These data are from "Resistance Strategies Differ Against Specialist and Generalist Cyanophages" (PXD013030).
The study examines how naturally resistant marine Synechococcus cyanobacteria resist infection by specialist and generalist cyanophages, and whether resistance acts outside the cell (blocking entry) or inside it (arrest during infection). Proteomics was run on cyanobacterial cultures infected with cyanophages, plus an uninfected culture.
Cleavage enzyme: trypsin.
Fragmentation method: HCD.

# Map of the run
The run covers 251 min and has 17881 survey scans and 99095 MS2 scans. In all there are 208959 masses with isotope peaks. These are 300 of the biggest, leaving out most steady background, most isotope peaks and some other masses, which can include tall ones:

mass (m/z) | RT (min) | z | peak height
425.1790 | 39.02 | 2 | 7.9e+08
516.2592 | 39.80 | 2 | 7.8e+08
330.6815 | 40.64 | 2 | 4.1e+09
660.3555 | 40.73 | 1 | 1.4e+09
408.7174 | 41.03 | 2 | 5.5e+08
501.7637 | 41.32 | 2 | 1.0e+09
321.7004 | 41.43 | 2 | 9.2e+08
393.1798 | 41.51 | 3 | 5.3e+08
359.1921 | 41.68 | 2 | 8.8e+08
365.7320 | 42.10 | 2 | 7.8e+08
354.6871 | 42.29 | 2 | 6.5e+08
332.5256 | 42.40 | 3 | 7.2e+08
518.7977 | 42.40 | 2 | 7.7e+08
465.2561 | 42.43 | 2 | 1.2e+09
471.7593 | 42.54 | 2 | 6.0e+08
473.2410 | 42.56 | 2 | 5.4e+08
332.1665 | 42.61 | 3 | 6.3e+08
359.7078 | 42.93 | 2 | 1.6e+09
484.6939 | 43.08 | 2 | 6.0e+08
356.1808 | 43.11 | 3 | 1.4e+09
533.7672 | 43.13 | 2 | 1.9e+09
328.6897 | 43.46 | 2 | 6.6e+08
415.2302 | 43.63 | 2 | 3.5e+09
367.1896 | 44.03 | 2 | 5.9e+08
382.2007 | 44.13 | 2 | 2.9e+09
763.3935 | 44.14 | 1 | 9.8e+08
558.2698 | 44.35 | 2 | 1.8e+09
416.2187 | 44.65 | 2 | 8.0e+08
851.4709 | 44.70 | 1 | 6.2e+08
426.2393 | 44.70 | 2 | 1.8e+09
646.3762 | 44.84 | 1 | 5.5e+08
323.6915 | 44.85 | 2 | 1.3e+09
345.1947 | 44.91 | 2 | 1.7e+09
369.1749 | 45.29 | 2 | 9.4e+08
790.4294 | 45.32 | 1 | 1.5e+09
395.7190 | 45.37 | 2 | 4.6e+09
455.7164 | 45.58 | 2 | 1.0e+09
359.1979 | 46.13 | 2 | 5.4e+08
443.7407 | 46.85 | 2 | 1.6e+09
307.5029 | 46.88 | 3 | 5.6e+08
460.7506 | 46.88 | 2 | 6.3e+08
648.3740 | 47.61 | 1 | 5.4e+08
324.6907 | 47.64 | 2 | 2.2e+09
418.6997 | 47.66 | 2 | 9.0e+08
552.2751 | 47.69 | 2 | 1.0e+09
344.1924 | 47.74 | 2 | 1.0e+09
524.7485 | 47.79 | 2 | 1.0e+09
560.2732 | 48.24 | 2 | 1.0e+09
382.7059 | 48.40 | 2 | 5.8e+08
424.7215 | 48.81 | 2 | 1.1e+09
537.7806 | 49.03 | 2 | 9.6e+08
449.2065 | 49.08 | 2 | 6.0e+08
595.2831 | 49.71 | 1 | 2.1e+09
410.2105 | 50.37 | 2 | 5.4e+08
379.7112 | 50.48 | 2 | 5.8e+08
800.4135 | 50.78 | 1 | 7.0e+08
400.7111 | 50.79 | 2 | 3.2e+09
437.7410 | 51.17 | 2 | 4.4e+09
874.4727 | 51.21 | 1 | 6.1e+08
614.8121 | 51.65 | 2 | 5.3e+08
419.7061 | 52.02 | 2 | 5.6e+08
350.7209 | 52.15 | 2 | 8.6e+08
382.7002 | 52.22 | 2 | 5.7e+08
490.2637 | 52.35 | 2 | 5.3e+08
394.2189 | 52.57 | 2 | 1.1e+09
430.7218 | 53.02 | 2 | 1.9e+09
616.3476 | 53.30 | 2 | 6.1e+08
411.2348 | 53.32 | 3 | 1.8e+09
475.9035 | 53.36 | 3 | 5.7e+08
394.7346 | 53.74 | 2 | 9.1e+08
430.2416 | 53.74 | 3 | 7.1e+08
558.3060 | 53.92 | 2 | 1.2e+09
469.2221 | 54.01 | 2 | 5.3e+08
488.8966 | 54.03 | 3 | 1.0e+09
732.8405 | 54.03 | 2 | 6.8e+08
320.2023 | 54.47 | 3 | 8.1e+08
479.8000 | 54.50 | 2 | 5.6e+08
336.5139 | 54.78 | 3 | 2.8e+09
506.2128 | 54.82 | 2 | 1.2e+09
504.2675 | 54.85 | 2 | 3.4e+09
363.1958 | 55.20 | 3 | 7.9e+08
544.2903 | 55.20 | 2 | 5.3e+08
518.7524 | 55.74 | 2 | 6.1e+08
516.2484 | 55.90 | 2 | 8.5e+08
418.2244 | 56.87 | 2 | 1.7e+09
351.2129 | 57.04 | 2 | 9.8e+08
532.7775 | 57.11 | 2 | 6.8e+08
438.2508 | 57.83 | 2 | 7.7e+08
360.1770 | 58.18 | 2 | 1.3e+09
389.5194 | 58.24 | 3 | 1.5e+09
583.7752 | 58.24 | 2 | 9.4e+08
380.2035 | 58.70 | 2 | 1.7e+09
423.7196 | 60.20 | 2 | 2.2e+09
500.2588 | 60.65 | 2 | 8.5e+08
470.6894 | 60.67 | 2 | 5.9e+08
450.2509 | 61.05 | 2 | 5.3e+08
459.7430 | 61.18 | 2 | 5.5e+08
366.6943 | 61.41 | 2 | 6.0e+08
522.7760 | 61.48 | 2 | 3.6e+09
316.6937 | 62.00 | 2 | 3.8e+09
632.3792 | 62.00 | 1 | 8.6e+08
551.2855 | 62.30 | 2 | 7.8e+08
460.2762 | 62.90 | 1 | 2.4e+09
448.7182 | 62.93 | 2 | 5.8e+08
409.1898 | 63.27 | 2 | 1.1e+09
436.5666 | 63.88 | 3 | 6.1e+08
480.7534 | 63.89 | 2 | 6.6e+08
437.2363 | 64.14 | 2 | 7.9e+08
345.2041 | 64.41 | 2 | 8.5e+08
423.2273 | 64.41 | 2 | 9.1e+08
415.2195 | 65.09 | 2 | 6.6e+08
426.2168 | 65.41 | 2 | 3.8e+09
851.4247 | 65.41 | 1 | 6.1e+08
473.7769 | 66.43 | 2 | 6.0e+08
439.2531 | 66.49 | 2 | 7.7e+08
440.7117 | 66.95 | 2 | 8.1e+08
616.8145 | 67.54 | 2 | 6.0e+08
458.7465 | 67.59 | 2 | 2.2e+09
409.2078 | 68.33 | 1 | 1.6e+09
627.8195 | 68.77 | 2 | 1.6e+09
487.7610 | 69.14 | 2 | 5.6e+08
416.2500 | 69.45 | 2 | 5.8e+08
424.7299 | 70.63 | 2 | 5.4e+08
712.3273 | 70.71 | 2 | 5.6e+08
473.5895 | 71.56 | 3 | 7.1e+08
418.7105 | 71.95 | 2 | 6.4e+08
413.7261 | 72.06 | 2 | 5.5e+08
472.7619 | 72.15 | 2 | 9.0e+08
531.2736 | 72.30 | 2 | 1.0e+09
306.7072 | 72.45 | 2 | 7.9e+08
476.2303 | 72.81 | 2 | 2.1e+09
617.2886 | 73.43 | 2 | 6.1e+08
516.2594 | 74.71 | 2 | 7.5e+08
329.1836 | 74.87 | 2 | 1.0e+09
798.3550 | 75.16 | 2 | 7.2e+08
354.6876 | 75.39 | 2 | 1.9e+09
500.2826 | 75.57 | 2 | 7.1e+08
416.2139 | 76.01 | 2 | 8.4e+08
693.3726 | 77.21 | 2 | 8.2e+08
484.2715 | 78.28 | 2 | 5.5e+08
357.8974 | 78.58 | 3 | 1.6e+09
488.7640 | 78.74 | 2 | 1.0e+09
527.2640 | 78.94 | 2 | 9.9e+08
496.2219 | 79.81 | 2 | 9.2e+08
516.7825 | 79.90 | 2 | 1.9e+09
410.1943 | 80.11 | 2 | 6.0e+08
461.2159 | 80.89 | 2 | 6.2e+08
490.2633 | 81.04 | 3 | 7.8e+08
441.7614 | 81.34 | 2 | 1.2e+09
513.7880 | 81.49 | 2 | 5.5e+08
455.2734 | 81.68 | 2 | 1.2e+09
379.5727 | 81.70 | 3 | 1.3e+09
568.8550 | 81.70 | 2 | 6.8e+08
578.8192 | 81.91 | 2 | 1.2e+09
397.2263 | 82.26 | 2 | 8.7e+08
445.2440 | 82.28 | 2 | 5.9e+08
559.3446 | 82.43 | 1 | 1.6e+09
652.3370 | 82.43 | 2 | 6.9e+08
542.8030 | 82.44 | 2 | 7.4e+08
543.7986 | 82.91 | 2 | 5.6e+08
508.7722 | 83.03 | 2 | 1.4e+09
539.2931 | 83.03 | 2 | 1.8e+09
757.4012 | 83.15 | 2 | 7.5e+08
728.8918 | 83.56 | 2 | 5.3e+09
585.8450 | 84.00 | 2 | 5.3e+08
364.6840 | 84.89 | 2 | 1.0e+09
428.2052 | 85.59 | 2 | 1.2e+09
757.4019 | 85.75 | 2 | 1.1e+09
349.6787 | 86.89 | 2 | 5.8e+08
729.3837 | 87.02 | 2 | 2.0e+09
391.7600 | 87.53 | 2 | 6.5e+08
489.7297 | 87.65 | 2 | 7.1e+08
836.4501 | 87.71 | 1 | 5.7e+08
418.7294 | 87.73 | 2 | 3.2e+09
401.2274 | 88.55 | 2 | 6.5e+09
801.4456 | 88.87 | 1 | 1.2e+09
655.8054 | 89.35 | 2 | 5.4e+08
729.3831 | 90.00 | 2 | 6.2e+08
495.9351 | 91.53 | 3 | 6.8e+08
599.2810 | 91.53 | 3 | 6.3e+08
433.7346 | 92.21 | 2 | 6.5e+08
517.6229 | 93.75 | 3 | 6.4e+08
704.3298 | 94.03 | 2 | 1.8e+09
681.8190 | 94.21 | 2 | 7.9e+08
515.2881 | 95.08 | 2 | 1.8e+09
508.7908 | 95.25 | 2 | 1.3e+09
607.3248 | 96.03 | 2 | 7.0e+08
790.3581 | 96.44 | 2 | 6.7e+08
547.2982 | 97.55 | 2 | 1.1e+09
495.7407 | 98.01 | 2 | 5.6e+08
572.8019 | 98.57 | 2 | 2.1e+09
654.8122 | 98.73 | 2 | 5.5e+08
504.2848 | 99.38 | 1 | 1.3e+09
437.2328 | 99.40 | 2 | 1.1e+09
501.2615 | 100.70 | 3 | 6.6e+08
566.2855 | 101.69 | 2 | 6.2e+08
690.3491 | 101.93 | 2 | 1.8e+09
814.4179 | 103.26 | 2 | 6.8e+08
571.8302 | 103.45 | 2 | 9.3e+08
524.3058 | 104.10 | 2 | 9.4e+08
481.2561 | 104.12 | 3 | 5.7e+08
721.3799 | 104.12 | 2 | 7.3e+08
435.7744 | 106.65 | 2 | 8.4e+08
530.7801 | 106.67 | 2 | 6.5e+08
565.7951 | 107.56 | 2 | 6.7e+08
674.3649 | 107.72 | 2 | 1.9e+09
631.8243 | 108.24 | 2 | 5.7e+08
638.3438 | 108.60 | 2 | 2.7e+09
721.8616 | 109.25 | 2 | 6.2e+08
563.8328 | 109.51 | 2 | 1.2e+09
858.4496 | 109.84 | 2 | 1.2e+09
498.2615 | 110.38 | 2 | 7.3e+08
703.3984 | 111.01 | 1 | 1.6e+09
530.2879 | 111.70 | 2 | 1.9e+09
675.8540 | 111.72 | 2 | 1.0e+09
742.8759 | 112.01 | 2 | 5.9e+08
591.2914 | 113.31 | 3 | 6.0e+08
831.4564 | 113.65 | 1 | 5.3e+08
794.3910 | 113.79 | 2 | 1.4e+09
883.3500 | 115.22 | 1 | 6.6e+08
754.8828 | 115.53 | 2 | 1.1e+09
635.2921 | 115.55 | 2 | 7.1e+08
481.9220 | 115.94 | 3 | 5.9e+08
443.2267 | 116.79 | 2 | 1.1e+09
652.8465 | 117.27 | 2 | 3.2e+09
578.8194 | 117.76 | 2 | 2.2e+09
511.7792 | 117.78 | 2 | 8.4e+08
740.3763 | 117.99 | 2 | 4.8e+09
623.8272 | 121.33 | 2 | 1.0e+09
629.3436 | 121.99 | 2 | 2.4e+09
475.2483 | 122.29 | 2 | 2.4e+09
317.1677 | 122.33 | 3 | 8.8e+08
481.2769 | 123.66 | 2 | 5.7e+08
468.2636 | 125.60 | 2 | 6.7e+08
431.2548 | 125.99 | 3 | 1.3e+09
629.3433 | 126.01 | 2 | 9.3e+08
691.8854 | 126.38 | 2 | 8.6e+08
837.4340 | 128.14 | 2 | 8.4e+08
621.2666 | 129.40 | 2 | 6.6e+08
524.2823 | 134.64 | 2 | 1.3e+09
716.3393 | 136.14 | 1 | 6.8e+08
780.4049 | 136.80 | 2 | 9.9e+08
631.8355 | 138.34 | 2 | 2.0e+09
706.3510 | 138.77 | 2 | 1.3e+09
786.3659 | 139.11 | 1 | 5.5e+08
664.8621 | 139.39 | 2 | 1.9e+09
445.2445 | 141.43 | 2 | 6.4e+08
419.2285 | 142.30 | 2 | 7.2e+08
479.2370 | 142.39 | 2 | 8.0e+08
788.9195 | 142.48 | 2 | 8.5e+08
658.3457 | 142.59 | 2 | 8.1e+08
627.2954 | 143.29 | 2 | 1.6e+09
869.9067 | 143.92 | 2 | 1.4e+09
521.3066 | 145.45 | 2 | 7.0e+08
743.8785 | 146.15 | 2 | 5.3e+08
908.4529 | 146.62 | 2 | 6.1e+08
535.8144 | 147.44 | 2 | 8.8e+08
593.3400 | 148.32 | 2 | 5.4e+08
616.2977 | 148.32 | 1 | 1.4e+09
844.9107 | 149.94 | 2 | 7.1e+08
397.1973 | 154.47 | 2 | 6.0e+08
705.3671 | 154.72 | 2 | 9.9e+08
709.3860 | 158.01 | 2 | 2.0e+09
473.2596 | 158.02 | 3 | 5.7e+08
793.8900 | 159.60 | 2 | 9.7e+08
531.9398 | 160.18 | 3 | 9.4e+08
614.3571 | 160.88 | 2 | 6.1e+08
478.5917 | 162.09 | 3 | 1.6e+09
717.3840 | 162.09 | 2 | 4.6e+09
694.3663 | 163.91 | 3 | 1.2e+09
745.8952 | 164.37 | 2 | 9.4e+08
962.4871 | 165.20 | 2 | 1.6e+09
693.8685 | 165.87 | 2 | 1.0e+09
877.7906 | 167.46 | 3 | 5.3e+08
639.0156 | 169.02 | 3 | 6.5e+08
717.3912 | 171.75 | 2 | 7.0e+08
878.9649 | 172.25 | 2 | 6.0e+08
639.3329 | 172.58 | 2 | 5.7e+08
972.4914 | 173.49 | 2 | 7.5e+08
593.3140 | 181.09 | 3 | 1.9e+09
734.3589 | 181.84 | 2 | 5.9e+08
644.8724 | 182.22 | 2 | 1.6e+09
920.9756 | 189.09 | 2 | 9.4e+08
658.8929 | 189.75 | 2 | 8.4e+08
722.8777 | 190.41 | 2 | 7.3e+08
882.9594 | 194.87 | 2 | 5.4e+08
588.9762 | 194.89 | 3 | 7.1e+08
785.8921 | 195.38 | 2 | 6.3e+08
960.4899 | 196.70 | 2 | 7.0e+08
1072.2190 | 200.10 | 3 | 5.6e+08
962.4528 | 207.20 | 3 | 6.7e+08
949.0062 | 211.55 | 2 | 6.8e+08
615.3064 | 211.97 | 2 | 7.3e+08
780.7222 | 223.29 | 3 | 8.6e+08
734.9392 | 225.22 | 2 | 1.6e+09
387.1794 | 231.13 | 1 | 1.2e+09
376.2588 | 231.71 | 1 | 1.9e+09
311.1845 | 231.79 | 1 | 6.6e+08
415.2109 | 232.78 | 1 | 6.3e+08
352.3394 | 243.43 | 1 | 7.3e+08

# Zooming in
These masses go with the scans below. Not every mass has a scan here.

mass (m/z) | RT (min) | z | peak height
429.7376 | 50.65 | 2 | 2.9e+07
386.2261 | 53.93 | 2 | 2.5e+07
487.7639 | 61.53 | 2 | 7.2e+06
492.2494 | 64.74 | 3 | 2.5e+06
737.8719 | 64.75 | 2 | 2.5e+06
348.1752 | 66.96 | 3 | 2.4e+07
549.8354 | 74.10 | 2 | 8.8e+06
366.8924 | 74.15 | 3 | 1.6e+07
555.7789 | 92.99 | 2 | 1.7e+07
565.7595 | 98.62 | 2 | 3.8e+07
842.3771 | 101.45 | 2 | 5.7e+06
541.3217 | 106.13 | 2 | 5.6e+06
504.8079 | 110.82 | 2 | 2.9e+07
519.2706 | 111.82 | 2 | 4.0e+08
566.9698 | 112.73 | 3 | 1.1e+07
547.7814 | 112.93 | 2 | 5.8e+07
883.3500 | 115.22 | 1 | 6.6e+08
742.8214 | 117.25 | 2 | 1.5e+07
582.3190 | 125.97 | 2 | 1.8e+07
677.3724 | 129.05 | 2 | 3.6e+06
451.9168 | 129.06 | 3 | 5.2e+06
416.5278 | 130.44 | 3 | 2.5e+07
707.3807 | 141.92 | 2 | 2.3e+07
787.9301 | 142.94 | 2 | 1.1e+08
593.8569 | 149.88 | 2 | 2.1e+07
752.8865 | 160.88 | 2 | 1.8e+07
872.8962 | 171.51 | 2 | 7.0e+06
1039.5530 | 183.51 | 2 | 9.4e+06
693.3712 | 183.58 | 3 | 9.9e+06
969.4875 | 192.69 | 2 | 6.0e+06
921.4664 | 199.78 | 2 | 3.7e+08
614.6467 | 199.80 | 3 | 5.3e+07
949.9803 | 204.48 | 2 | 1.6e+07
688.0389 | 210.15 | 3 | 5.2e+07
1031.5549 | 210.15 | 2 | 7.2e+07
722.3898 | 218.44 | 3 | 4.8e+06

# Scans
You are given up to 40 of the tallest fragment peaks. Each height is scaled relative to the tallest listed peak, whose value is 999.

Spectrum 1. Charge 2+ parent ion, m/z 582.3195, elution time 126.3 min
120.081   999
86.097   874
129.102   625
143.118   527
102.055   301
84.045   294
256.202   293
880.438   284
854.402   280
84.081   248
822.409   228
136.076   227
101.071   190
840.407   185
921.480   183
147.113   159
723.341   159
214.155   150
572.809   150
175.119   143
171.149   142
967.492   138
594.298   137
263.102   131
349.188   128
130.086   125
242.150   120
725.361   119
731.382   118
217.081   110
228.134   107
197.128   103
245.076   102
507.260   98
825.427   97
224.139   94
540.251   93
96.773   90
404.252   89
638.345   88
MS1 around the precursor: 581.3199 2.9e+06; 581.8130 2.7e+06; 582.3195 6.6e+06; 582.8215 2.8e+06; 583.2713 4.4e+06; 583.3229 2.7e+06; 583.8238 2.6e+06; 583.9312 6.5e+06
Rank 1: (cam)-IIDIYSPSAK
Reliability: 40%
Alternatives: none
What each peak is: 84.081: immonium K-NH3, 86.097: immonium L/I, 129.102: y1-H2O, 130.086: y1-NH3, 136.076: immonium Y, 143.118: a1, 147.113: y1, 256.202: a2, 880.438: y8

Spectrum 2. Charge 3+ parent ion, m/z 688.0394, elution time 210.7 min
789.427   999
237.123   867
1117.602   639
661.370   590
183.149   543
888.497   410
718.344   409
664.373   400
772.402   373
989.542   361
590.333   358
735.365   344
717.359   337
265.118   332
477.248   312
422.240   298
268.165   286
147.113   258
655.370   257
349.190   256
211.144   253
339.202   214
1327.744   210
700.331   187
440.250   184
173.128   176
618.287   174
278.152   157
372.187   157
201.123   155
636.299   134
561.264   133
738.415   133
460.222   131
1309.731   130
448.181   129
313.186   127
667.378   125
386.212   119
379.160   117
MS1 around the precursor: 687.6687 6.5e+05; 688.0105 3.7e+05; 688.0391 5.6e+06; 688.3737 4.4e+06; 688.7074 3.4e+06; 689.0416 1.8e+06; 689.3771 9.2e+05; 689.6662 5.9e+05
Rank 1: TYNSLGVPIGATVQAIQAMK
Reliability: 99%
Alternatives: none
What each peak is: 147.113: y1, 173.128: internal SL-CO, 183.149: internal PI-CO, 201.123: internal SL, 211.144: internal PI, 237.123: a2, 265.118: b2, 268.165: internal PIG, 278.152: y2, 313.186: internal QAI, 339.202: internal PIGA, 349.190: y3, 372.187: internal NSLG, 379.160: b3, 440.250: internal PIGAT, 448.181: b4-H2O, 460.222: y4-NH3, 477.248: y4, 561.264: b5-H2O, 590.333: y5, 618.287: b6-H2O, 636.299: b6, 655.370: y13-H2O++, 661.370: y6, 664.373: y13++, 717.359: b7-H2O, 718.344: b7-NH3, 735.365: b7, 772.402: y7-NH3, 789.427: y7, 888.497: y8, 989.542: y9, 1117.602: y11, 1309.731: y13-H2O, 1327.744: y13

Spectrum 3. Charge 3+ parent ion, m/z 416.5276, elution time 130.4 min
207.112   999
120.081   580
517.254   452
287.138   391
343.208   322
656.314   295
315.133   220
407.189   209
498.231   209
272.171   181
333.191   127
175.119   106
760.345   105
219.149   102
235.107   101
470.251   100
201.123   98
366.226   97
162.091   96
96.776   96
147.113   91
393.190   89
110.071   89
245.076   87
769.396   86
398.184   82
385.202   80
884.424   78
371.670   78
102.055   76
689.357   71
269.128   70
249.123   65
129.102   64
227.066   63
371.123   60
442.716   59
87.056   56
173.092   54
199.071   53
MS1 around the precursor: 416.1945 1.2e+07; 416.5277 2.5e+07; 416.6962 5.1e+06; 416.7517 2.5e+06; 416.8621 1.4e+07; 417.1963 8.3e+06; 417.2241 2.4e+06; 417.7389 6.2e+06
Rank 1: SFEDLGEHWK
Reliability: 99%
Alternatives: none
What each peak is: 102.055: immonium E, 110.071: immonium H, 120.081: immonium F, 129.102: y1-H2O, 147.113: y1, 207.112: a2, 227.066: internal ED-H2O, 235.107: b2, 245.076: internal ED, 333.191: y2, 385.202: y6++, 442.716: y7++, 470.251: y3, 498.231: y8-H2O++, 656.314: y5, 769.396: y6, 884.424: y7

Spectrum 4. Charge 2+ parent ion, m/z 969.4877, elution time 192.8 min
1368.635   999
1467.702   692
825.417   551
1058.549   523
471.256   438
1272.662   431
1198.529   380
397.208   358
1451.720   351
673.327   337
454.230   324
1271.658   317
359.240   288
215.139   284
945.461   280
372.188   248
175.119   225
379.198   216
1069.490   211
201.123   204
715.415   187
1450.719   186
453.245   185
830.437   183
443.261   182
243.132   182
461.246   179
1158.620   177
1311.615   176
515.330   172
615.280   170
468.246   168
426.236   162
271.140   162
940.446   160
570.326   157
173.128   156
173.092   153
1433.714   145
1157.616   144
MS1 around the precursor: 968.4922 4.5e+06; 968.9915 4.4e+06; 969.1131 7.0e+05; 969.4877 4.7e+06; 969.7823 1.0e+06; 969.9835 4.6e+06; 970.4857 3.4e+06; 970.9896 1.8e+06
Rank 1: SLGNVVGLEEDPLSMYSK
Reliability: 90%
Alternatives: none
What each peak is: 173.128: a2, 201.123: b2, 215.139: internal LE-CO, 243.132: internal LE, 271.140: internal GNV, 372.188: b4, 379.198: y3-H2O, 397.208: y3, 443.261: a5, 453.245: b5-H2O, 454.230: b5-NH3, 471.256: b5, 570.326: b6, 615.280: y5, 825.417: y7, 940.446: y8, 1069.490: y9, 1198.529: y10, 1311.615: y11, 1368.635: y12, 1467.702: y13

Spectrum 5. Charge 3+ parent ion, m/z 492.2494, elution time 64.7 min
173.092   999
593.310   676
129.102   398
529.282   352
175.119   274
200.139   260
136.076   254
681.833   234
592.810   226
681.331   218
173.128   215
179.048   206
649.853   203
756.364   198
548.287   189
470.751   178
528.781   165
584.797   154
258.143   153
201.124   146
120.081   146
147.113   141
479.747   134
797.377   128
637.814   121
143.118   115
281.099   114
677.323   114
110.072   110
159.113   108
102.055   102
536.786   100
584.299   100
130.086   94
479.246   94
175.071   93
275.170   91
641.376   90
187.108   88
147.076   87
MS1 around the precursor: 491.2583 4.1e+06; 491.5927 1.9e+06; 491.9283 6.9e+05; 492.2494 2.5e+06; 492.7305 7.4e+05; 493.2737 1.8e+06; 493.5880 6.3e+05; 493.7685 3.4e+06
Rank 1: LSSDSPGKAELDQK
Reliability: 90%
Alternatives: none
What each peak is: 102.055: immonium E, 129.102: y1-H2O, 130.086: y1-NH3, 147.113: y1, 173.128: a2, 201.124: b2, 258.143: y2-NH3, 275.170: y2, 536.786: y10++, 637.814: y12++, 681.331: y13++, 681.833: y13++ M+1

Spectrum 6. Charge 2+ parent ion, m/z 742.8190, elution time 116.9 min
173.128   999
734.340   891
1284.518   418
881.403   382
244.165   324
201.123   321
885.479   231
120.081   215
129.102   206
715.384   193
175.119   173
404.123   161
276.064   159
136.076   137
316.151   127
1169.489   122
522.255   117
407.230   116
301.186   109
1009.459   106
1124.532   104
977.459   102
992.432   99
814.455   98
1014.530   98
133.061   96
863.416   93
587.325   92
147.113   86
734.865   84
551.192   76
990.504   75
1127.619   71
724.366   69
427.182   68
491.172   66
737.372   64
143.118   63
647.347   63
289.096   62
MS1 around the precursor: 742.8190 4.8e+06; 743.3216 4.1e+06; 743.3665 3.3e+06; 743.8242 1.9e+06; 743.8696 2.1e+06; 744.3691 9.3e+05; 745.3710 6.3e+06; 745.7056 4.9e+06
Rank 1: TVDC(cam)QFPDDYPK
Reliability: 99%
Alternatives: none
What each peak is: 120.081: immonium F, 129.102: y1-H2O, 136.076: immonium Y, 147.113: y1, 173.128: a2, 201.123: b2, 244.165: y2, 276.064: internal DC(cam), 289.096: internal C(cam)Q, 316.151: b3, 404.123: internal DC(cam)Q, 407.230: y3, 522.255: y4, 551.192: internal DC(cam)QF, 734.340: y6, 881.403: y7, 992.432: y8-NH3, 1009.459: y8, 1169.489: y9, 1284.518: y10

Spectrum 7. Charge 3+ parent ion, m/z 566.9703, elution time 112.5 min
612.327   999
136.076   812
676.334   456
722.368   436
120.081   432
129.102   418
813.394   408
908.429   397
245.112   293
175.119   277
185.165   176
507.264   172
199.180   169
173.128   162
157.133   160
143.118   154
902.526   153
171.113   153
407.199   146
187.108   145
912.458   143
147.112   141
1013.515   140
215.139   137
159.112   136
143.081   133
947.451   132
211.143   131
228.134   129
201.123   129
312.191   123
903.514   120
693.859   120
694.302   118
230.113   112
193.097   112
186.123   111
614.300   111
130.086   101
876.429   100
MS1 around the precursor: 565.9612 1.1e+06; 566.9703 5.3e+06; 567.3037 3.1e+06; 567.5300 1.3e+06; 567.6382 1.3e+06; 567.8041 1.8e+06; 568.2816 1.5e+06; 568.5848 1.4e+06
Rank 1: AAIGYPLTVHGTGGQTR
Reliability: 99%
Alternatives: none
What each peak is: 136.076: immonium Y, 143.081: b2, 143.118: internal IG-CO, 171.113: internal IG, 173.128: internal TV-CO, 175.119: y1, 201.123: internal TV, 211.143: internal PL, 215.139: internal LT, 230.113: internal QT, 312.191: internal PLT, 407.199: y8++, 507.264: y10++, 612.327: y12++, 676.334: y7, 693.859: y13++, 722.368: y14++, 813.394: y8, 912.458: y9, 1013.515: y10

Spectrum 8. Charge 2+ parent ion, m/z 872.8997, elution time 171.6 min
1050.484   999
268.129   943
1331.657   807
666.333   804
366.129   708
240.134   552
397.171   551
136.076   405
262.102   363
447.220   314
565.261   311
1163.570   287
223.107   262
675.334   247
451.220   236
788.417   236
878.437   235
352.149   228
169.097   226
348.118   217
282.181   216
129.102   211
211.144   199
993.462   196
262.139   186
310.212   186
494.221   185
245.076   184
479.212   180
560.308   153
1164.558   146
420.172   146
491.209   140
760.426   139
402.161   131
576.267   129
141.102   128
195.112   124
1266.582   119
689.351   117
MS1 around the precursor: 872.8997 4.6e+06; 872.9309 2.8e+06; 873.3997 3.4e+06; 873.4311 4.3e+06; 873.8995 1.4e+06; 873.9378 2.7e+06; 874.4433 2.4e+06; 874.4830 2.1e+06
Rank 1: YSDLPLVSTDYAGTNE
Reliability: 99%
Alternatives: none
What each peak is: 136.076: immonium Y, 223.107: a2, 245.076: y2-NH3, 262.102: y2, 310.212: internal PLV, 348.118: b3-H2O, 366.129: b3, 402.161: y4-H2O, 420.172: y4, 451.220: a4, 479.212: b4, 491.209: y5, 576.267: b5, 689.351: b6, 760.426: a7, 788.417: b7, 1266.582: y12

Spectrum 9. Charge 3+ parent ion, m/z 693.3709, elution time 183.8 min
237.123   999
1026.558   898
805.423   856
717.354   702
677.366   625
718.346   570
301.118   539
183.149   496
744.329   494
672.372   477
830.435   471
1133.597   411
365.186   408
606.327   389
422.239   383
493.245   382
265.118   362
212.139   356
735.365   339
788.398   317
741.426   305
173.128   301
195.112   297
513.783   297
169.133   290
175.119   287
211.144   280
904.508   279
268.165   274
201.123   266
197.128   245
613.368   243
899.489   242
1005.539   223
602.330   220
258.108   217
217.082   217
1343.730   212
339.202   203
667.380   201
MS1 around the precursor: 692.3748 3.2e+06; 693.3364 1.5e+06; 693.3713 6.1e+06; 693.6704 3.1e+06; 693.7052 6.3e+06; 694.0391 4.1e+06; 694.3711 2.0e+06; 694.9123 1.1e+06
Relative to scan 2, the neutral mass is about 15.99 Da heavier. Shared peaks include scan 2's b2 and b7. Moved by the same mass: that scan's y3 to 365.186, y4 to 493.245, y5 to 606.327, y6 to 677.366, y7 to 805.423.
Rank 1: TYNSLGVPIGATVQAIQAM(ox)K
Reliability: 99%
Alternatives: none
What each peak is: 169.133: internal VP-CO, 173.128: internal SL-CO, 183.149: internal PI-CO, 197.128: internal VP, 201.123: internal SL, 211.144: internal PI, 237.123: a2, 265.118: b2, 268.165: internal PIG, 339.202: internal PIGA, 365.186: y3, 493.245: y4, 606.327: y5, 613.368: y6-CH4SO, 672.372: y13++, 677.366: y6, 717.354: b7-H2O, 718.346: b7-NH3, 735.365: b7, 741.426: y7-CH4SO, 788.398: y7-NH3, 805.423: y7, 1005.539: y9, 1133.597: y11, 1343.730: y13

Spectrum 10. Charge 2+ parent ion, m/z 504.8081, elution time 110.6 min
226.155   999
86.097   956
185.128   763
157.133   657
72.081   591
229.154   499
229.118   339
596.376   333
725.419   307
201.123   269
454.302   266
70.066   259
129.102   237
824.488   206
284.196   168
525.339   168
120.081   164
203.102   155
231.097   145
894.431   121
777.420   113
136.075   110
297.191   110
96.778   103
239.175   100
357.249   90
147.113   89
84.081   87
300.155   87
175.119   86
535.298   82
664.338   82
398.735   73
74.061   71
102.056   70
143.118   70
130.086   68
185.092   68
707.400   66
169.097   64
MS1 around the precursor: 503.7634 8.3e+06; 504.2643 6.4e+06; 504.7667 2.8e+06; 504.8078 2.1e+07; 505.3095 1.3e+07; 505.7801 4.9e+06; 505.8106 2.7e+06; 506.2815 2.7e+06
Rank 1: ALVEAAPKPI
Reliability: 99%
Alternatives: none
What each peak is: 70.066: immonium P, 72.081: immonium V, 84.081: immonium K-NH3, 86.097: immonium L/I, 102.056: immonium E, 157.133: a2, 169.097: internal AP, 185.128: b2, 201.123: internal VE-CO, 226.155: internal PK, 229.118: internal VE, 229.154: y2, 284.196: b3, 297.191: internal APK, 300.155: internal VEA, 357.249: y3, 454.302: y4, 525.339: y5, 596.376: y6, 725.419: y7, 824.488: y8

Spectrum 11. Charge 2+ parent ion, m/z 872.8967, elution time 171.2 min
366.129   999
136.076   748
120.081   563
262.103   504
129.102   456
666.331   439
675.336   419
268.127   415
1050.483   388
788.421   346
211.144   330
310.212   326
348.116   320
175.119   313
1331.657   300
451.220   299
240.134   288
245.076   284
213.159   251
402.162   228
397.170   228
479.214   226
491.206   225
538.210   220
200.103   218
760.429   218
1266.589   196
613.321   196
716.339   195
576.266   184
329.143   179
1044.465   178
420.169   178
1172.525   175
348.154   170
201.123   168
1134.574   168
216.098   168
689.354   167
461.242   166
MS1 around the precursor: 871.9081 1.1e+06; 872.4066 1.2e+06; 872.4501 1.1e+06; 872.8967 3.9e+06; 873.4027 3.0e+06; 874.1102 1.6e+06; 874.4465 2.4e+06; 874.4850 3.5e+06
Same precursor as scan 8 and at about the same time. Recurring here: scan 8's b4, b5, b6, b7, y2, y4, y5 and y12.
Rank 1: YSDLPLVSTDYAGTNE
Reliability: 99%
Alternatives: none
What each peak is: 136.076: immonium Y, 245.076: y2-NH3, 262.103: y2, 310.212: internal PLV, 348.116: b3-H2O, 366.129: b3, 402.162: y4-H2O, 420.169: y4, 451.220: a4, 479.214: b4, 491.206: y5, 576.266: b5, 613.321: internal PLVSTD, 689.354: b6, 788.421: b7, 1266.589: y12

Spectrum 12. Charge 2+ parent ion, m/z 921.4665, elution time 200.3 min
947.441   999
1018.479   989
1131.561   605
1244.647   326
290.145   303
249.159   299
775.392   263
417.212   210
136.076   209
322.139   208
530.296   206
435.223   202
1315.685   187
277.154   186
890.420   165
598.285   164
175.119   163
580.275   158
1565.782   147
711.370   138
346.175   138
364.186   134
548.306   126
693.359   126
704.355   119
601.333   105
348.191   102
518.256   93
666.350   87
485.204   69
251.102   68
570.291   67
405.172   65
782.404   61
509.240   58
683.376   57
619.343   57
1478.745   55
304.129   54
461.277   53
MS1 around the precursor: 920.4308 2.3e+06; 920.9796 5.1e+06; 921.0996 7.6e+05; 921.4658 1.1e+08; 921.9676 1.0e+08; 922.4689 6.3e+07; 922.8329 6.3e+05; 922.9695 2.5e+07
Rank 1: YISYALLAGDASVLDDR
Reliability: 99%
Alternatives: none
What each peak is: 136.076: immonium Y, 175.119: y1, 249.159: a2, 251.102: internal SY, 277.154: b2, 290.145: y2, 304.129: internal SYA-H2O, 322.139: internal SYA, 346.175: b3-H2O, 348.191: internal YAL, 364.186: b3, 405.172: y3, 435.223: internal ISYA, 461.277: internal YALL, 509.240: b4-H2O, 518.256: y4, 570.291: a5, 580.275: b5-H2O, 598.285: b5, 683.376: a6, 693.359: b6-H2O, 704.355: y6, 711.370: b6, 775.392: y7, 890.420: y8, 947.441: y9, 1018.479: y10, 1131.561: y11, 1244.647: y12, 1315.685: y13, 1478.745: y14, 1565.782: y15

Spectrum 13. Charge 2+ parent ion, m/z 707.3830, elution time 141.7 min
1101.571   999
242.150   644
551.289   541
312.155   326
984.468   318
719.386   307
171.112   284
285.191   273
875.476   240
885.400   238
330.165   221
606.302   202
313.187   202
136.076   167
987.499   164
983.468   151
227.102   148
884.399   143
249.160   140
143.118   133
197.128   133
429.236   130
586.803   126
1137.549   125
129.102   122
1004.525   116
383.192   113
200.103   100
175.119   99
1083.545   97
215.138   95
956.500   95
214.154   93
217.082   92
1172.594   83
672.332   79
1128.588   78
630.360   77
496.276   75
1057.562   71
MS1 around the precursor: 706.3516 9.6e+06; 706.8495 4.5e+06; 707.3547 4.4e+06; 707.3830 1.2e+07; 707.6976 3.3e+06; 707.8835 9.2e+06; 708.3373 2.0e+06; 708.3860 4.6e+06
Rank 1: KP(ox)DPAAVLSLC(cam)AR
Reliability: 30%
Alternatives: none
What each peak is: 175.119: y1, 214.154: a2, 242.150: b2, 496.276: b10-NH3++, 586.803: y11++, 606.302: y5, 719.386: y6

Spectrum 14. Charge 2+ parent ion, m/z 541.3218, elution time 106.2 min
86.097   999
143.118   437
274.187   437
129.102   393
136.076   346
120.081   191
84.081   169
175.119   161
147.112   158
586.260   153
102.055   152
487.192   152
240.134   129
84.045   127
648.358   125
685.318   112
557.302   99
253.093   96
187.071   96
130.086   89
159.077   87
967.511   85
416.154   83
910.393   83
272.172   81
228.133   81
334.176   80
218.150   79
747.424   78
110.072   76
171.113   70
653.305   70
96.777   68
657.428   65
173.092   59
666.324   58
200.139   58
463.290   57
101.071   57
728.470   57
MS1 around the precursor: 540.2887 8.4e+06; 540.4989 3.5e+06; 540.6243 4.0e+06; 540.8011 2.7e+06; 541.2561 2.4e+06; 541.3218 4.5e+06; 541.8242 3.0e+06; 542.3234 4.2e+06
Rank 1: (pyro)-QKNAVNILAK
Reliability: 99%
Alternatives: none
What each peak is: 84.045: a1, 84.081: immonium K-NH3, 86.097: immonium L/I, 101.071: immonium Q, 129.102: y1-H2O, 130.086: y1-NH3, 147.112: y1, 200.139: y2-H2O, 218.150: y2, 240.134: b2, 657.428: y6, 728.470: y7

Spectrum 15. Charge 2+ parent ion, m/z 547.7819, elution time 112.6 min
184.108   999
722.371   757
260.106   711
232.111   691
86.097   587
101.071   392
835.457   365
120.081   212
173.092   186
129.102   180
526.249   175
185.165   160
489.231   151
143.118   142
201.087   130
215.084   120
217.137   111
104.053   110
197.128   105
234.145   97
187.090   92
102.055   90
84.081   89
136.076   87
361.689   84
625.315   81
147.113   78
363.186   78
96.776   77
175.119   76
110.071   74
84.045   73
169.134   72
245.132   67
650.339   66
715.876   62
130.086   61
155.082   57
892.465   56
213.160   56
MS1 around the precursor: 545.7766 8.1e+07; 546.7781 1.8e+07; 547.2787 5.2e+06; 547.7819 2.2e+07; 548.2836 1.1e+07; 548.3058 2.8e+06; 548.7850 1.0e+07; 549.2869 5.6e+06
Rank 1: (cam)-AMLPVYESK
Reliability: 55%
Alternatives: AM(cam)LPVYESK, 15%
What each peak is for the leading candidate: 84.045: immonium E-H2O, 84.081: immonium K-NH3, 86.097: immonium L/I, 101.071: a1, 102.055: immonium E, 104.053: immonium M, 129.102: y1-H2O, 130.086: y1-NH3, 136.076: immonium Y, 147.113: y1, 169.134: internal PV-CO, 197.128: internal PV, 217.137: internal ML-CO, 232.111: a2, 234.145: y2, 245.132: internal ML, 260.106: b2, 361.689: y6++, 363.186: y3, 489.231: internal PVYE, 526.249: y4, 625.315: y5, 722.371: y6, 835.457: y7

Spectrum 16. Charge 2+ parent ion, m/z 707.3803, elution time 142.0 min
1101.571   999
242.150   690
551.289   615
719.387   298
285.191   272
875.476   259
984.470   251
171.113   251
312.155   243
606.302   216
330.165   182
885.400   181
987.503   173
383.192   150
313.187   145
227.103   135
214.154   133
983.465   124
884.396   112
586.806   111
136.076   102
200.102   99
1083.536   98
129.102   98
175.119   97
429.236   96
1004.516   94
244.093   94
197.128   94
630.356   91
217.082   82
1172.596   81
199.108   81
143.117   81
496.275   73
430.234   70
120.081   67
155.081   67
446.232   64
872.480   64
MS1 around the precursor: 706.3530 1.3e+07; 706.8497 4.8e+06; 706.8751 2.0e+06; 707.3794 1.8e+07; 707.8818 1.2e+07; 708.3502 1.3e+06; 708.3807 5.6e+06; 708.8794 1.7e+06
Rank 1: KP(ox)DPAAVLSLC(cam)AR
Reliability: 30%
Alternatives: none
What each peak is: 175.119: y1, 214.154: a2, 242.150: b2, 496.275: b10-NH3++, 586.806: y11++, 606.302: y5, 719.387: y6

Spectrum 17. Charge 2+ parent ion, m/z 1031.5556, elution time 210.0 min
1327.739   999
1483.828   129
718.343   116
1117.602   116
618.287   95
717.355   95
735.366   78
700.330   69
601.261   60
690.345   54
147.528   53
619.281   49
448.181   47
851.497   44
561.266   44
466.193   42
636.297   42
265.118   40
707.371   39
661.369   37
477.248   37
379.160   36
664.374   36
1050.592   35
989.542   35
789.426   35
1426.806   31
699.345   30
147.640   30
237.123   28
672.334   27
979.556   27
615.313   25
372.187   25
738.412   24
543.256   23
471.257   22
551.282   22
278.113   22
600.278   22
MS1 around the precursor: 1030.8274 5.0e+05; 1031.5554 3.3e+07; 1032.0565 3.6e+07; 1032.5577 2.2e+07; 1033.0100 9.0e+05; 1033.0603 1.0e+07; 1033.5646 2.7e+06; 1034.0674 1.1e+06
The same neutral mass as scan 2, at another charge. Recurring here: that scan's b7, y4, y6, y7, y9, y11, y13 and y13++.
Rank 1: TYNSLGVPIGATVQAIQAMK
Reliability: 99%
Alternatives: none
What each peak is: 237.123: a2, 265.118: b2, 278.113: internal YN, 372.187: internal NSLG, 379.160: b3, 448.181: b4-H2O, 466.193: b4, 477.248: y4, 561.266: b5-H2O, 618.287: b6-H2O, 636.297: b6, 661.369: y6, 664.374: y13++, 707.371: a7, 717.355: b7-H2O, 718.343: b7-NH3, 735.366: b7, 789.426: y7, 989.542: y9, 1117.602: y11, 1327.739: y13, 1426.806: y14, 1483.828: y15

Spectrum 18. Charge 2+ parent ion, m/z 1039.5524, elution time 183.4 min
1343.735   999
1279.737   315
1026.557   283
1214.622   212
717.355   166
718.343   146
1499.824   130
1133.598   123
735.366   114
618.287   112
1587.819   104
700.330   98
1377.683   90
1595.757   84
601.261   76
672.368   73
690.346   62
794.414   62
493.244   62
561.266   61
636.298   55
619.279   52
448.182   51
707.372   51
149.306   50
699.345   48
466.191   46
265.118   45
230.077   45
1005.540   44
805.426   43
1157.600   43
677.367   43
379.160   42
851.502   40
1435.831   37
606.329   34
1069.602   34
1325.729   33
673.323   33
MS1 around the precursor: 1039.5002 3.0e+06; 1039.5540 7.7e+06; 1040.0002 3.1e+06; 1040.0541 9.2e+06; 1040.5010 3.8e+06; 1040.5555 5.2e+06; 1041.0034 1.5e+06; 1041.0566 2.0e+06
Same neutral mass as scan 9, in a different charge state and at about the same time. The peaks in common include scan 9's y4, y5, y6, y7, y9, y11, y13 and y13++.
Rank 1: TYNSLGVPIGATVQAIQAM(ox)K
Reliability: 99%
Alternatives: none
What each peak is: 265.118: b2, 379.160: b3, 448.182: b4-H2O, 466.191: b4, 493.244: y4, 561.266: b5-H2O, 606.329: y5, 618.287: b6-H2O, 636.298: b6, 672.368: y13++, 677.367: y6, 707.372: a7, 717.355: b7-H2O, 718.343: b7-NH3, 735.366: b7, 805.426: y7, 1005.540: y9, 1069.602: y11-CH4SO, 1133.598: y11, 1279.737: y13-CH4SO, 1325.729: y13-H2O, 1343.735: y13, 1435.831: y15-CH4SO, 1499.824: y15

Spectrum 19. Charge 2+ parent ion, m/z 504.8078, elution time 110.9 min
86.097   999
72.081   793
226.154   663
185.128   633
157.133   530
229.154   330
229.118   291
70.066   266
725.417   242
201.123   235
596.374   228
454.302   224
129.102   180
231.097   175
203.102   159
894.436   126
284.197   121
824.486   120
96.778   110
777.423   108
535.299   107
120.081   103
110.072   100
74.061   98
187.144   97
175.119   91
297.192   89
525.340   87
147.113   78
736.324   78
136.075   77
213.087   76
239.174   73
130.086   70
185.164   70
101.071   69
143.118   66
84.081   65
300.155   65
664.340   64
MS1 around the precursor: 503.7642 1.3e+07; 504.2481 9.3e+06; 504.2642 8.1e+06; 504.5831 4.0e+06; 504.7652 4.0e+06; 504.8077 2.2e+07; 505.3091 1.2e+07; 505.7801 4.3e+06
The same precursor as scan 10 and at about the same time. Recurring here: that scan's b2, b3, y2, y4, y5, y6, y7 and y8.
Rank 1: ALVEAAPKPI
Reliability: 99%
Alternatives: none
What each peak is: 70.066: immonium P, 72.081: immonium V, 84.081: immonium K-NH3, 86.097: immonium L/I, 157.133: a2, 185.128: b2, 201.123: internal VE-CO, 226.154: internal PK, 229.118: internal VE, 229.154: y2, 284.197: b3, 297.192: internal APK, 300.155: internal VEA, 454.302: y4, 525.340: y5, 596.374: y6, 725.417: y7, 824.486: y8

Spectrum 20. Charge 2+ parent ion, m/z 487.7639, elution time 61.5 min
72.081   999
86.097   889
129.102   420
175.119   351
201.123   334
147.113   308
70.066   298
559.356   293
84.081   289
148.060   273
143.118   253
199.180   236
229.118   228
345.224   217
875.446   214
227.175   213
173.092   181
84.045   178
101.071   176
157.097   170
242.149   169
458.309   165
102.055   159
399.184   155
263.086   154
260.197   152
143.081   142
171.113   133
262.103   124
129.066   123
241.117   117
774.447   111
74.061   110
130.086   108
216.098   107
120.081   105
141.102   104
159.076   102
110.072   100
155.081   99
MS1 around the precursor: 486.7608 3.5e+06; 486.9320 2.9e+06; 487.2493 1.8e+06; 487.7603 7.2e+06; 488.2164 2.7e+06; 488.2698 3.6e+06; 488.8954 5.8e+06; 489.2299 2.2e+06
Rank 1: EASQTIAVR
Reliability: 90%
Alternatives: none
What each peak is: 72.081: immonium V, 74.061: immonium T, 84.045: immonium E-H2O, 86.097: immonium L/I, 101.071: immonium Q, 102.055: a1, 173.092: a2, 175.119: y1, 345.224: y3, 458.309: y4, 559.356: y5, 774.447: y7

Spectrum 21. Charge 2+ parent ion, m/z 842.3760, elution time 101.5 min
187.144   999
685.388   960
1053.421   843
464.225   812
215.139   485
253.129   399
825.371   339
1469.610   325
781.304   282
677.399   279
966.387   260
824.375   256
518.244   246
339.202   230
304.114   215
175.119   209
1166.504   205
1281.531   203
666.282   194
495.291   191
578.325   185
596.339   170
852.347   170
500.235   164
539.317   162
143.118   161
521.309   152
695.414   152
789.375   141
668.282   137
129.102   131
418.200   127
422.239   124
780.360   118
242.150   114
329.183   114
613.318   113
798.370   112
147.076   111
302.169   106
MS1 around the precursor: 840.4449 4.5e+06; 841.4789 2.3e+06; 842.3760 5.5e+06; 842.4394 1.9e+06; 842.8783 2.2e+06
Rank 1: TISTDISNADSDPNPH
Reliability: 99%
Alternatives: none
What each peak is: 187.144: a2, 215.139: b2, 253.129: y2, 302.169: b3, 304.114: internal STD, 464.225: y4, 500.235: b5-H2O, 518.244: b5, 613.318: b6-H2O, 666.282: y6, 781.304: y7, 852.347: y8, 966.387: y9, 1053.421: y10, 1166.504: y11, 1281.531: y12, 1469.610: y14

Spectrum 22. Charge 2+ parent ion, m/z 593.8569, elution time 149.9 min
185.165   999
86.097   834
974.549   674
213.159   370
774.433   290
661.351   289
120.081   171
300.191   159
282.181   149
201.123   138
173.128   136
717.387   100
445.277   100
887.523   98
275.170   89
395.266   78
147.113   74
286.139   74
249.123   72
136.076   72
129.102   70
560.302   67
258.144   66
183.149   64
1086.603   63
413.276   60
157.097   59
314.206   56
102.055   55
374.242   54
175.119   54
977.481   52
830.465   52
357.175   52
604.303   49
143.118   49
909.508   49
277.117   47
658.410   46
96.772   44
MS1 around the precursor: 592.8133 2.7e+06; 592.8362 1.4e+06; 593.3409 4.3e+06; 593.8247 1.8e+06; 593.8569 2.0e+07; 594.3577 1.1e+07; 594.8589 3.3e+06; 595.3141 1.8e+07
Rank 1: VISLLTDAVQK
Reliability: 99%
Alternatives: none
What each peak is: 86.097: immonium L/I, 129.102: y1-H2O, 147.113: y1, 173.128: internal IS-CO, 185.165: a2, 201.123: internal IS, 213.159: b2, 258.144: y2-NH3, 275.170: y2, 282.181: b3-H2O, 286.139: internal DAV, 300.191: b3, 314.206: internal ISL, 374.242: y3, 395.266: b4-H2O, 413.276: b4, 445.277: y4, 560.302: y5, 661.351: y6, 774.433: y7, 887.523: y8, 974.549: y9

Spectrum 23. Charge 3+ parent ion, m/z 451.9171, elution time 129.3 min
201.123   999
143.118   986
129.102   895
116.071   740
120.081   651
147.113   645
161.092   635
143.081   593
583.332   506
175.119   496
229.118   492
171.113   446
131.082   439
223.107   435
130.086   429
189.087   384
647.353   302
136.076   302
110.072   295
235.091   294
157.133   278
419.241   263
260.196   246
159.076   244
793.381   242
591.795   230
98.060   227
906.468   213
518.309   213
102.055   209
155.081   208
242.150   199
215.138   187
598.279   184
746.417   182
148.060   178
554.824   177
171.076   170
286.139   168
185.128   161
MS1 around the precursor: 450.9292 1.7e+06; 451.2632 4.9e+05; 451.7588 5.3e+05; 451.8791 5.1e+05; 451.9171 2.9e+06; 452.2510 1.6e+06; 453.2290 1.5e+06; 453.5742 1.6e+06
Rank 1: STGLEDHLQIIK
Reliability: 85%
Alternatives: none
What each peak is: 102.055: immonium E, 110.072: immonium H, 129.102: y1-H2O, 130.086: y1-NH3, 147.113: y1, 161.092: a2, 171.076: b2-H2O, 189.087: b2, 260.196: y2, 554.824: y9++, 583.332: y10++

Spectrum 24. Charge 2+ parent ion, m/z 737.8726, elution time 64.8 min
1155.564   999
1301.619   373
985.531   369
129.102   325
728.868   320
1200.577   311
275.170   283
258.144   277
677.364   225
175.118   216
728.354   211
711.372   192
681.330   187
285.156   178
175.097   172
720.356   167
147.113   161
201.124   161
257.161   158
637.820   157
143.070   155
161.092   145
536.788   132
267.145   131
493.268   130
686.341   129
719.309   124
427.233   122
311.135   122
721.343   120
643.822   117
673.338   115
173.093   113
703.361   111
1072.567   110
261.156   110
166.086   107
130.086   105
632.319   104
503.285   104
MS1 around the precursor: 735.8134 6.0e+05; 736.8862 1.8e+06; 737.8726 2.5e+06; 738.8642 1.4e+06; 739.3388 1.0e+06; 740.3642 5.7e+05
Same neutral mass as scan 5, in a different charge state and at about the same time. The peaks in common include that scan's b2, y1, y2, y10++, y12++ and y13++.
Rank 1: LSSDSPGKAELDQK
Reliability: 99%
Alternatives: none
What each peak is: 129.102: y1-H2O, 130.086: y1-NH3, 147.113: y1, 201.124: b2, 257.161: y2-H2O, 258.144: y2-NH3, 275.170: y2, 493.268: y9++, 503.285: y4, 536.788: y10++, 632.319: y5, 637.820: y12++, 681.330: y13++, 686.341: y6-NH3, 703.361: y6, 728.868: p-H2O++, 985.531: y9, 1072.567: y10, 1200.577: b12

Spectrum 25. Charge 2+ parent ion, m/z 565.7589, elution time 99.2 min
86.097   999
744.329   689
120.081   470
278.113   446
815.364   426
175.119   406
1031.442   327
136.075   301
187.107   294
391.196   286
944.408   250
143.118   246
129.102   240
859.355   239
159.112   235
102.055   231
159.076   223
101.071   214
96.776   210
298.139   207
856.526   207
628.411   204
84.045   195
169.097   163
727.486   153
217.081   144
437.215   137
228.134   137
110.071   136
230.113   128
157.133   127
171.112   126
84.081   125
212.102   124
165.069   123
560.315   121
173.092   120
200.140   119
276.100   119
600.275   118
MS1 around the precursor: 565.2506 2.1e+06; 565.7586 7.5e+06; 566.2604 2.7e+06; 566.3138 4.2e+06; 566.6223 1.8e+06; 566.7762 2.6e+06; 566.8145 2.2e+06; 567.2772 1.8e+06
Rank 1: VSEAGSYFDR
Reliability: 99%
Alternatives: none
What each peak is: 84.045: immonium E-H2O, 102.055: immonium E, 120.081: immonium F, 136.075: immonium Y, 159.112: a2, 169.097: b2-H2O, 175.119: y1, 187.107: b2, 217.081: internal SE, 298.139: b3-H2O, 437.215: y3, 600.275: y4, 744.329: y6, 815.364: y7, 944.408: y8, 1031.442: y9

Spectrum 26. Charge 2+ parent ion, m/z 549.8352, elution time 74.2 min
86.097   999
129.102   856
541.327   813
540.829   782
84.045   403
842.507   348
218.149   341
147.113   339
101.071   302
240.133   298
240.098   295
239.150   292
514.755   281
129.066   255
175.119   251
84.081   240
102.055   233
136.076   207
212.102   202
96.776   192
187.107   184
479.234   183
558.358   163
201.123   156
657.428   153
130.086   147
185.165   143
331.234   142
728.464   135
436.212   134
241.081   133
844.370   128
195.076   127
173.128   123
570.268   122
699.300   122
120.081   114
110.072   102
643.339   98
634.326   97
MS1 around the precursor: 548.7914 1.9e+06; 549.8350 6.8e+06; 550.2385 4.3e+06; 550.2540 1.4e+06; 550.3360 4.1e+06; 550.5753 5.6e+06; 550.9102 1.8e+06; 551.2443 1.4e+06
Compared with scan 14, this peptide measures about 17.03 Da heavier. Recurring here: scan 14's y1, y2, y6 and y7.
Rank 1: QKNAVNILAK
Reliability: 99%
Alternatives: none
What each peak is: 84.045: immonium Q-NH3, 84.081: immonium K-NH3, 86.097: immonium L/I, 101.071: a1, 129.102: y1-H2O, 130.086: y1-NH3, 147.113: y1, 201.123: y2-NH3, 218.149: y2, 239.150: b2-H2O, 240.133: b2-NH3, 331.234: y3, 540.829: p-H2O++, 541.327: p-H2O++ M+1, 558.358: y5, 657.428: y6, 728.464: y7, 842.507: y8

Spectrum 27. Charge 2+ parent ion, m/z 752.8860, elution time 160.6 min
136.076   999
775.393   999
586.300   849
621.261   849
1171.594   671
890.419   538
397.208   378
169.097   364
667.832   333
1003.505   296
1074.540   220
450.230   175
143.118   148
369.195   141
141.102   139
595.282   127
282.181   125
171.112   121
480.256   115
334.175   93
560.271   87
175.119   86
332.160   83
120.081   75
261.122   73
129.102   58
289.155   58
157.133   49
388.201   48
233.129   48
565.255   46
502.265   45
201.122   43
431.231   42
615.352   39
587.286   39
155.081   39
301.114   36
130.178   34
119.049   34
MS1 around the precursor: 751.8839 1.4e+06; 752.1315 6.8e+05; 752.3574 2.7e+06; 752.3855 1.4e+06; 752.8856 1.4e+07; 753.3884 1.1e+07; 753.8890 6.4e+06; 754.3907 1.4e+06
Rank 1: GIYPAIDPLDSTSR
Reliability: 99%
Alternatives: none
What each peak is: 136.076: immonium Y, 141.102: internal PA-CO, 143.118: a2, 169.097: internal PA, 171.112: b2, 175.119: y1, 233.129: internal YP-CO, 261.122: internal YP, 282.181: internal PAI, 332.160: internal YPA, 334.175: b3, 388.201: y7++, 397.208: internal PAID, 431.231: b4, 450.230: y4, 502.265: b5, 565.255: y5, 586.300: y11++, 615.352: b6, 667.832: y12++, 775.393: y7, 890.419: y8, 1003.505: y9, 1074.540: y10, 1171.594: y11

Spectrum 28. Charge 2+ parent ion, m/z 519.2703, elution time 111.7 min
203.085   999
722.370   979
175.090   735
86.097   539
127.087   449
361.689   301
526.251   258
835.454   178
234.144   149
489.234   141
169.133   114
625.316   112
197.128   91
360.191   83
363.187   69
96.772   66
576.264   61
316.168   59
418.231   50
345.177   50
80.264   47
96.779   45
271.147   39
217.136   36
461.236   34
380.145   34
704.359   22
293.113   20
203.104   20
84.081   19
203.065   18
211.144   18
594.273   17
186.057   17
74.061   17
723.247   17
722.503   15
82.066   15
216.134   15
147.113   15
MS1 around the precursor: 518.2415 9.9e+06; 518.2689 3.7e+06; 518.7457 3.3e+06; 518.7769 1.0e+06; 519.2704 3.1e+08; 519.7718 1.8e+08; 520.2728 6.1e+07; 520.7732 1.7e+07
Rank 1: AMLPVYESK
Reliability: 99%
Alternatives: none
What each peak is: 84.081: immonium K-NH3, 86.097: immonium L/I, 147.113: y1, 169.133: internal PV-CO, 175.090: a2, 197.128: internal PV, 203.085: b2, 211.144: internal LP, 216.134: y2-H2O, 234.144: y2, 293.113: internal YE, 316.168: b3, 345.177: y3-H2O, 360.191: internal PVY, 361.689: y6++, 363.187: y3, 380.145: internal YES, 418.231: y7++, 489.234: internal PVYE, 526.251: y4, 576.264: internal PVYES, 625.316: y5, 704.359: y6-H2O, 722.370: y6, 835.454: y7

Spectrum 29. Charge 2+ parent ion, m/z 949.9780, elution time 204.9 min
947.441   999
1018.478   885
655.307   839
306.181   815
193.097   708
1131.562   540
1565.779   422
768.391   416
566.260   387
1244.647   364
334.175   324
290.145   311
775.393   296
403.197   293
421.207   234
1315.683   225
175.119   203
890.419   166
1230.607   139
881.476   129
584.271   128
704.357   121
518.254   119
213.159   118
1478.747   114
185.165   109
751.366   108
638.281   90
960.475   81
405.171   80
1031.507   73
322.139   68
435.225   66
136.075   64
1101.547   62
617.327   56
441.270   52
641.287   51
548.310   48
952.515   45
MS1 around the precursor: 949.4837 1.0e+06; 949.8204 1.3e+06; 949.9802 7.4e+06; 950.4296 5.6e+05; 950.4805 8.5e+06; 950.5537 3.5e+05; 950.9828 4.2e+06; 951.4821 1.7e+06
Against scan 12, the neutral mass is about 57.02 Da heavier. Shared peaks include that scan's y8, y9, y10, y11, y12, y13, y14 and y15. Shifted by that mass: that scan's b2 to 334.175, b3 to 421.207, b5 to 655.307, b6 to 768.391.
Rank 1: (cam)-YISYALLAGDASVLDDR
Reliability: 65%
Alternatives: none
What each peak is: 136.075: immonium Y, 175.119: y1, 185.165: internal VL-CO, 193.097: a1, 213.159: internal VL, 290.145: y2, 306.181: a2, 322.139: internal SYA, 334.175: b2, 403.197: b3-H2O, 405.171: y3, 421.207: b3, 435.225: internal ISYA, 518.254: y4, 566.260: b4-H2O, 584.271: b4, 617.327: y5, 655.307: b5, 704.357: y6, 768.391: b6, 775.393: y7, 881.476: b7, 890.419: y8, 947.441: y9, 952.515: b8, 1018.478: y10, 1131.562: y11, 1244.647: y12, 1315.683: y13, 1478.747: y14, 1565.779: y15

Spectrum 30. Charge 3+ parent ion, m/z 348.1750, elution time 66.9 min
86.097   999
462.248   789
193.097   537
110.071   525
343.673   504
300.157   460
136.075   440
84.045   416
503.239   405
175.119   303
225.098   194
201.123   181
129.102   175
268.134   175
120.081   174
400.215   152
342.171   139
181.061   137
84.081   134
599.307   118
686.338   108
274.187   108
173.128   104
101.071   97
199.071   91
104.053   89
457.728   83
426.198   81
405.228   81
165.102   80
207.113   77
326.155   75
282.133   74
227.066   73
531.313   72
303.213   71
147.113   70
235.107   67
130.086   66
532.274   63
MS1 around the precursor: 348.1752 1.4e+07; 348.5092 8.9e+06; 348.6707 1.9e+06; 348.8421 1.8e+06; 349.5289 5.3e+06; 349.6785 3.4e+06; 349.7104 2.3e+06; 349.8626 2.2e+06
Rank 1: QDLSHGMVR
Reliability: 99%
Alternatives: none
What each peak is: 84.045: immonium Q-NH3, 86.097: immonium L/I, 101.071: a1, 104.053: immonium M, 110.071: immonium H, 173.128: internal LS-CO, 175.119: y1, 201.123: internal LS, 225.098: internal SH, 227.066: b2-NH3, 274.187: y2, 282.133: b5-H2O++, 300.157: y5++, 342.171: p-H2O+++, 343.673: y6++, 400.215: y7++, 405.228: y3, 426.198: b4-H2O, 457.728: y8++, 462.248: y4, 599.307: y5, 686.338: y6

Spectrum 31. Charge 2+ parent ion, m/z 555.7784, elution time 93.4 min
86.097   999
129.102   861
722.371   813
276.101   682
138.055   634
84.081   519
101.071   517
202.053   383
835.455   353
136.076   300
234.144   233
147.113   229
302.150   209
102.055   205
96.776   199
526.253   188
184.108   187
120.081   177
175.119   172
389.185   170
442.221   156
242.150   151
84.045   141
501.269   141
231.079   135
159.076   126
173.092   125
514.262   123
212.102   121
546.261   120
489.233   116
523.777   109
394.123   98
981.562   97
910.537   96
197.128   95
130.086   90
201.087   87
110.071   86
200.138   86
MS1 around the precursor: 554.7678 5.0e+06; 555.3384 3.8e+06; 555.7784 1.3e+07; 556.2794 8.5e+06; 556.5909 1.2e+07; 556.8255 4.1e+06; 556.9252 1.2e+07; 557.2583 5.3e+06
Relative to scan 28, this peptide measures about 73.02 Da heavier. The peaks in common include scan 28's y1, y2, y4, y6 and y7. Shifted by that mass: scan 28's b2 to 276.101, b3 to 389.185.
Rank 1: (cam)-AM(ox)LPVYESK
Reliability: 85%
Alternatives: none
What each peak is: 84.045: immonium E-H2O, 84.081: immonium K-NH3, 86.097: immonium L/I, 101.071: a1, 102.055: immonium E, 129.102: y1-H2O, 130.086: y1-NH3, 136.076: immonium Y, 147.113: y1, 197.128: internal PV, 212.102: b2-CH4SO, 234.144: y2, 276.101: b2, 389.185: b3, 489.233: internal PVYE, 523.777: p-CH4SO++, 526.253: y4, 722.371: y6, 835.455: y7

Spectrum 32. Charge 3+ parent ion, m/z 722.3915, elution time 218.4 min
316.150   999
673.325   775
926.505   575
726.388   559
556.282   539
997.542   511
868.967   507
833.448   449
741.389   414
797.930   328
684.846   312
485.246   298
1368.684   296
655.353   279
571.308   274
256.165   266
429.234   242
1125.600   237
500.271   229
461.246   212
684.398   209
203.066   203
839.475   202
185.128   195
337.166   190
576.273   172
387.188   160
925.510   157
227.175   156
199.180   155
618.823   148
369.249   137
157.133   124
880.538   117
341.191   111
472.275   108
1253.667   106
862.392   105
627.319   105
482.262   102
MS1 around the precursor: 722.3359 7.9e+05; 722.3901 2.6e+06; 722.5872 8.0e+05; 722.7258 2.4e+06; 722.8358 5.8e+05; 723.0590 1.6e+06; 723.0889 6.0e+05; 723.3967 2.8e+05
Rank 1: SDLLAALIDQQASIAVAGSHGK
Reliability: 99%
Alternatives: none
What each peak is: 157.133: internal LA-CO, 185.128: internal LA, 199.180: internal LL-CO, 203.066: b2, 227.175: internal LL, 256.165: internal LAA, 316.150: b3, 341.191: y3, 369.249: internal LLAA, 429.234: b4, 472.275: a5, 482.262: b5-H2O, 485.246: y5, 500.271: b5, 556.282: y6, 571.308: b6, 618.823: y13-NH3++, 655.353: y7, 684.398: b7, 684.846: y14++, 726.388: y8, 741.389: y15++, 797.930: y16++, 833.448: y17++, 839.475: y9, 868.967: y18++, 925.510: y19++, 926.505: y10, 997.542: y11, 1125.600: y12, 1253.667: y13, 1368.684: y14

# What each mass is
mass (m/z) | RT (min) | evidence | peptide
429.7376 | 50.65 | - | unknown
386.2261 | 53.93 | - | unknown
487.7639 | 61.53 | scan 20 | EASQTIAVR
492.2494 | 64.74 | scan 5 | LSSDSPGKAELDQK
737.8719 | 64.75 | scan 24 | LSSDSPGKAELDQK
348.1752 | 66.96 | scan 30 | QDLSHGMVR
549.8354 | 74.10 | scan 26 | QKNAVNILAK
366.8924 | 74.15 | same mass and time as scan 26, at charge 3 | QKNAVNILAK
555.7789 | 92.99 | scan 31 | (cam)-AM(ox)LPVYESK
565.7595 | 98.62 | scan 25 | VSEAGSYFDR
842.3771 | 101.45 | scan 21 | TISTDISNADSDPNPH
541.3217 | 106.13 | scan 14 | (pyro)-QKNAVNILAK
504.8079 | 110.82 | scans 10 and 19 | ALVEAAPKPI
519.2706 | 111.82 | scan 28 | AMLPVYESK
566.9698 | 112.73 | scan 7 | AAIGYPLTVHGTGGQTR
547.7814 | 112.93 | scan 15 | (cam)-AMLPVYESK (uncertain)
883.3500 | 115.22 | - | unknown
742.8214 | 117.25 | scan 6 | TVDC(cam)QFPDDYPK
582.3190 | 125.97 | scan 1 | (cam)-IIDIYSPSAK (only a guess)
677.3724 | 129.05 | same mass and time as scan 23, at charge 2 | STGLEDHLQIIK
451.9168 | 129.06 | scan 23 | STGLEDHLQIIK
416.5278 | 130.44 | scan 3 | SFEDLGEHWK
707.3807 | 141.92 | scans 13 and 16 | KP(ox)DPAAVLSLC(cam)AR (only a guess)
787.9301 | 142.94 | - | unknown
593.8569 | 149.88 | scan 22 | VISLLTDAVQK
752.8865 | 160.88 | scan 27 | GIYPAIDPLDSTSR
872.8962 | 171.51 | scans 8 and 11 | YSDLPLVSTDYAGTNE
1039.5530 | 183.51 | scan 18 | TYNSLGVPIGATVQAIQAM(ox)K
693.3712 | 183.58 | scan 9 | TYNSLGVPIGATVQAIQAM(ox)K
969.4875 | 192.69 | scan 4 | SLGNVVGLEEDPLSMYSK
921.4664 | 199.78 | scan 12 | YISYALLAGDASVLDDR
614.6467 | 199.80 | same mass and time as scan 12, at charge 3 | YISYALLAGDASVLDDR
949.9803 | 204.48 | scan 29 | (cam)-YISYALLAGDASVLDDR (uncertain)
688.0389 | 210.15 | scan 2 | TYNSLGVPIGATVQAIQAMK
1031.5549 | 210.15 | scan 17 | TYNSLGVPIGATVQAIQAMK
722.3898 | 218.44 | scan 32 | SDLLAALIDQQASIAVAGSHGK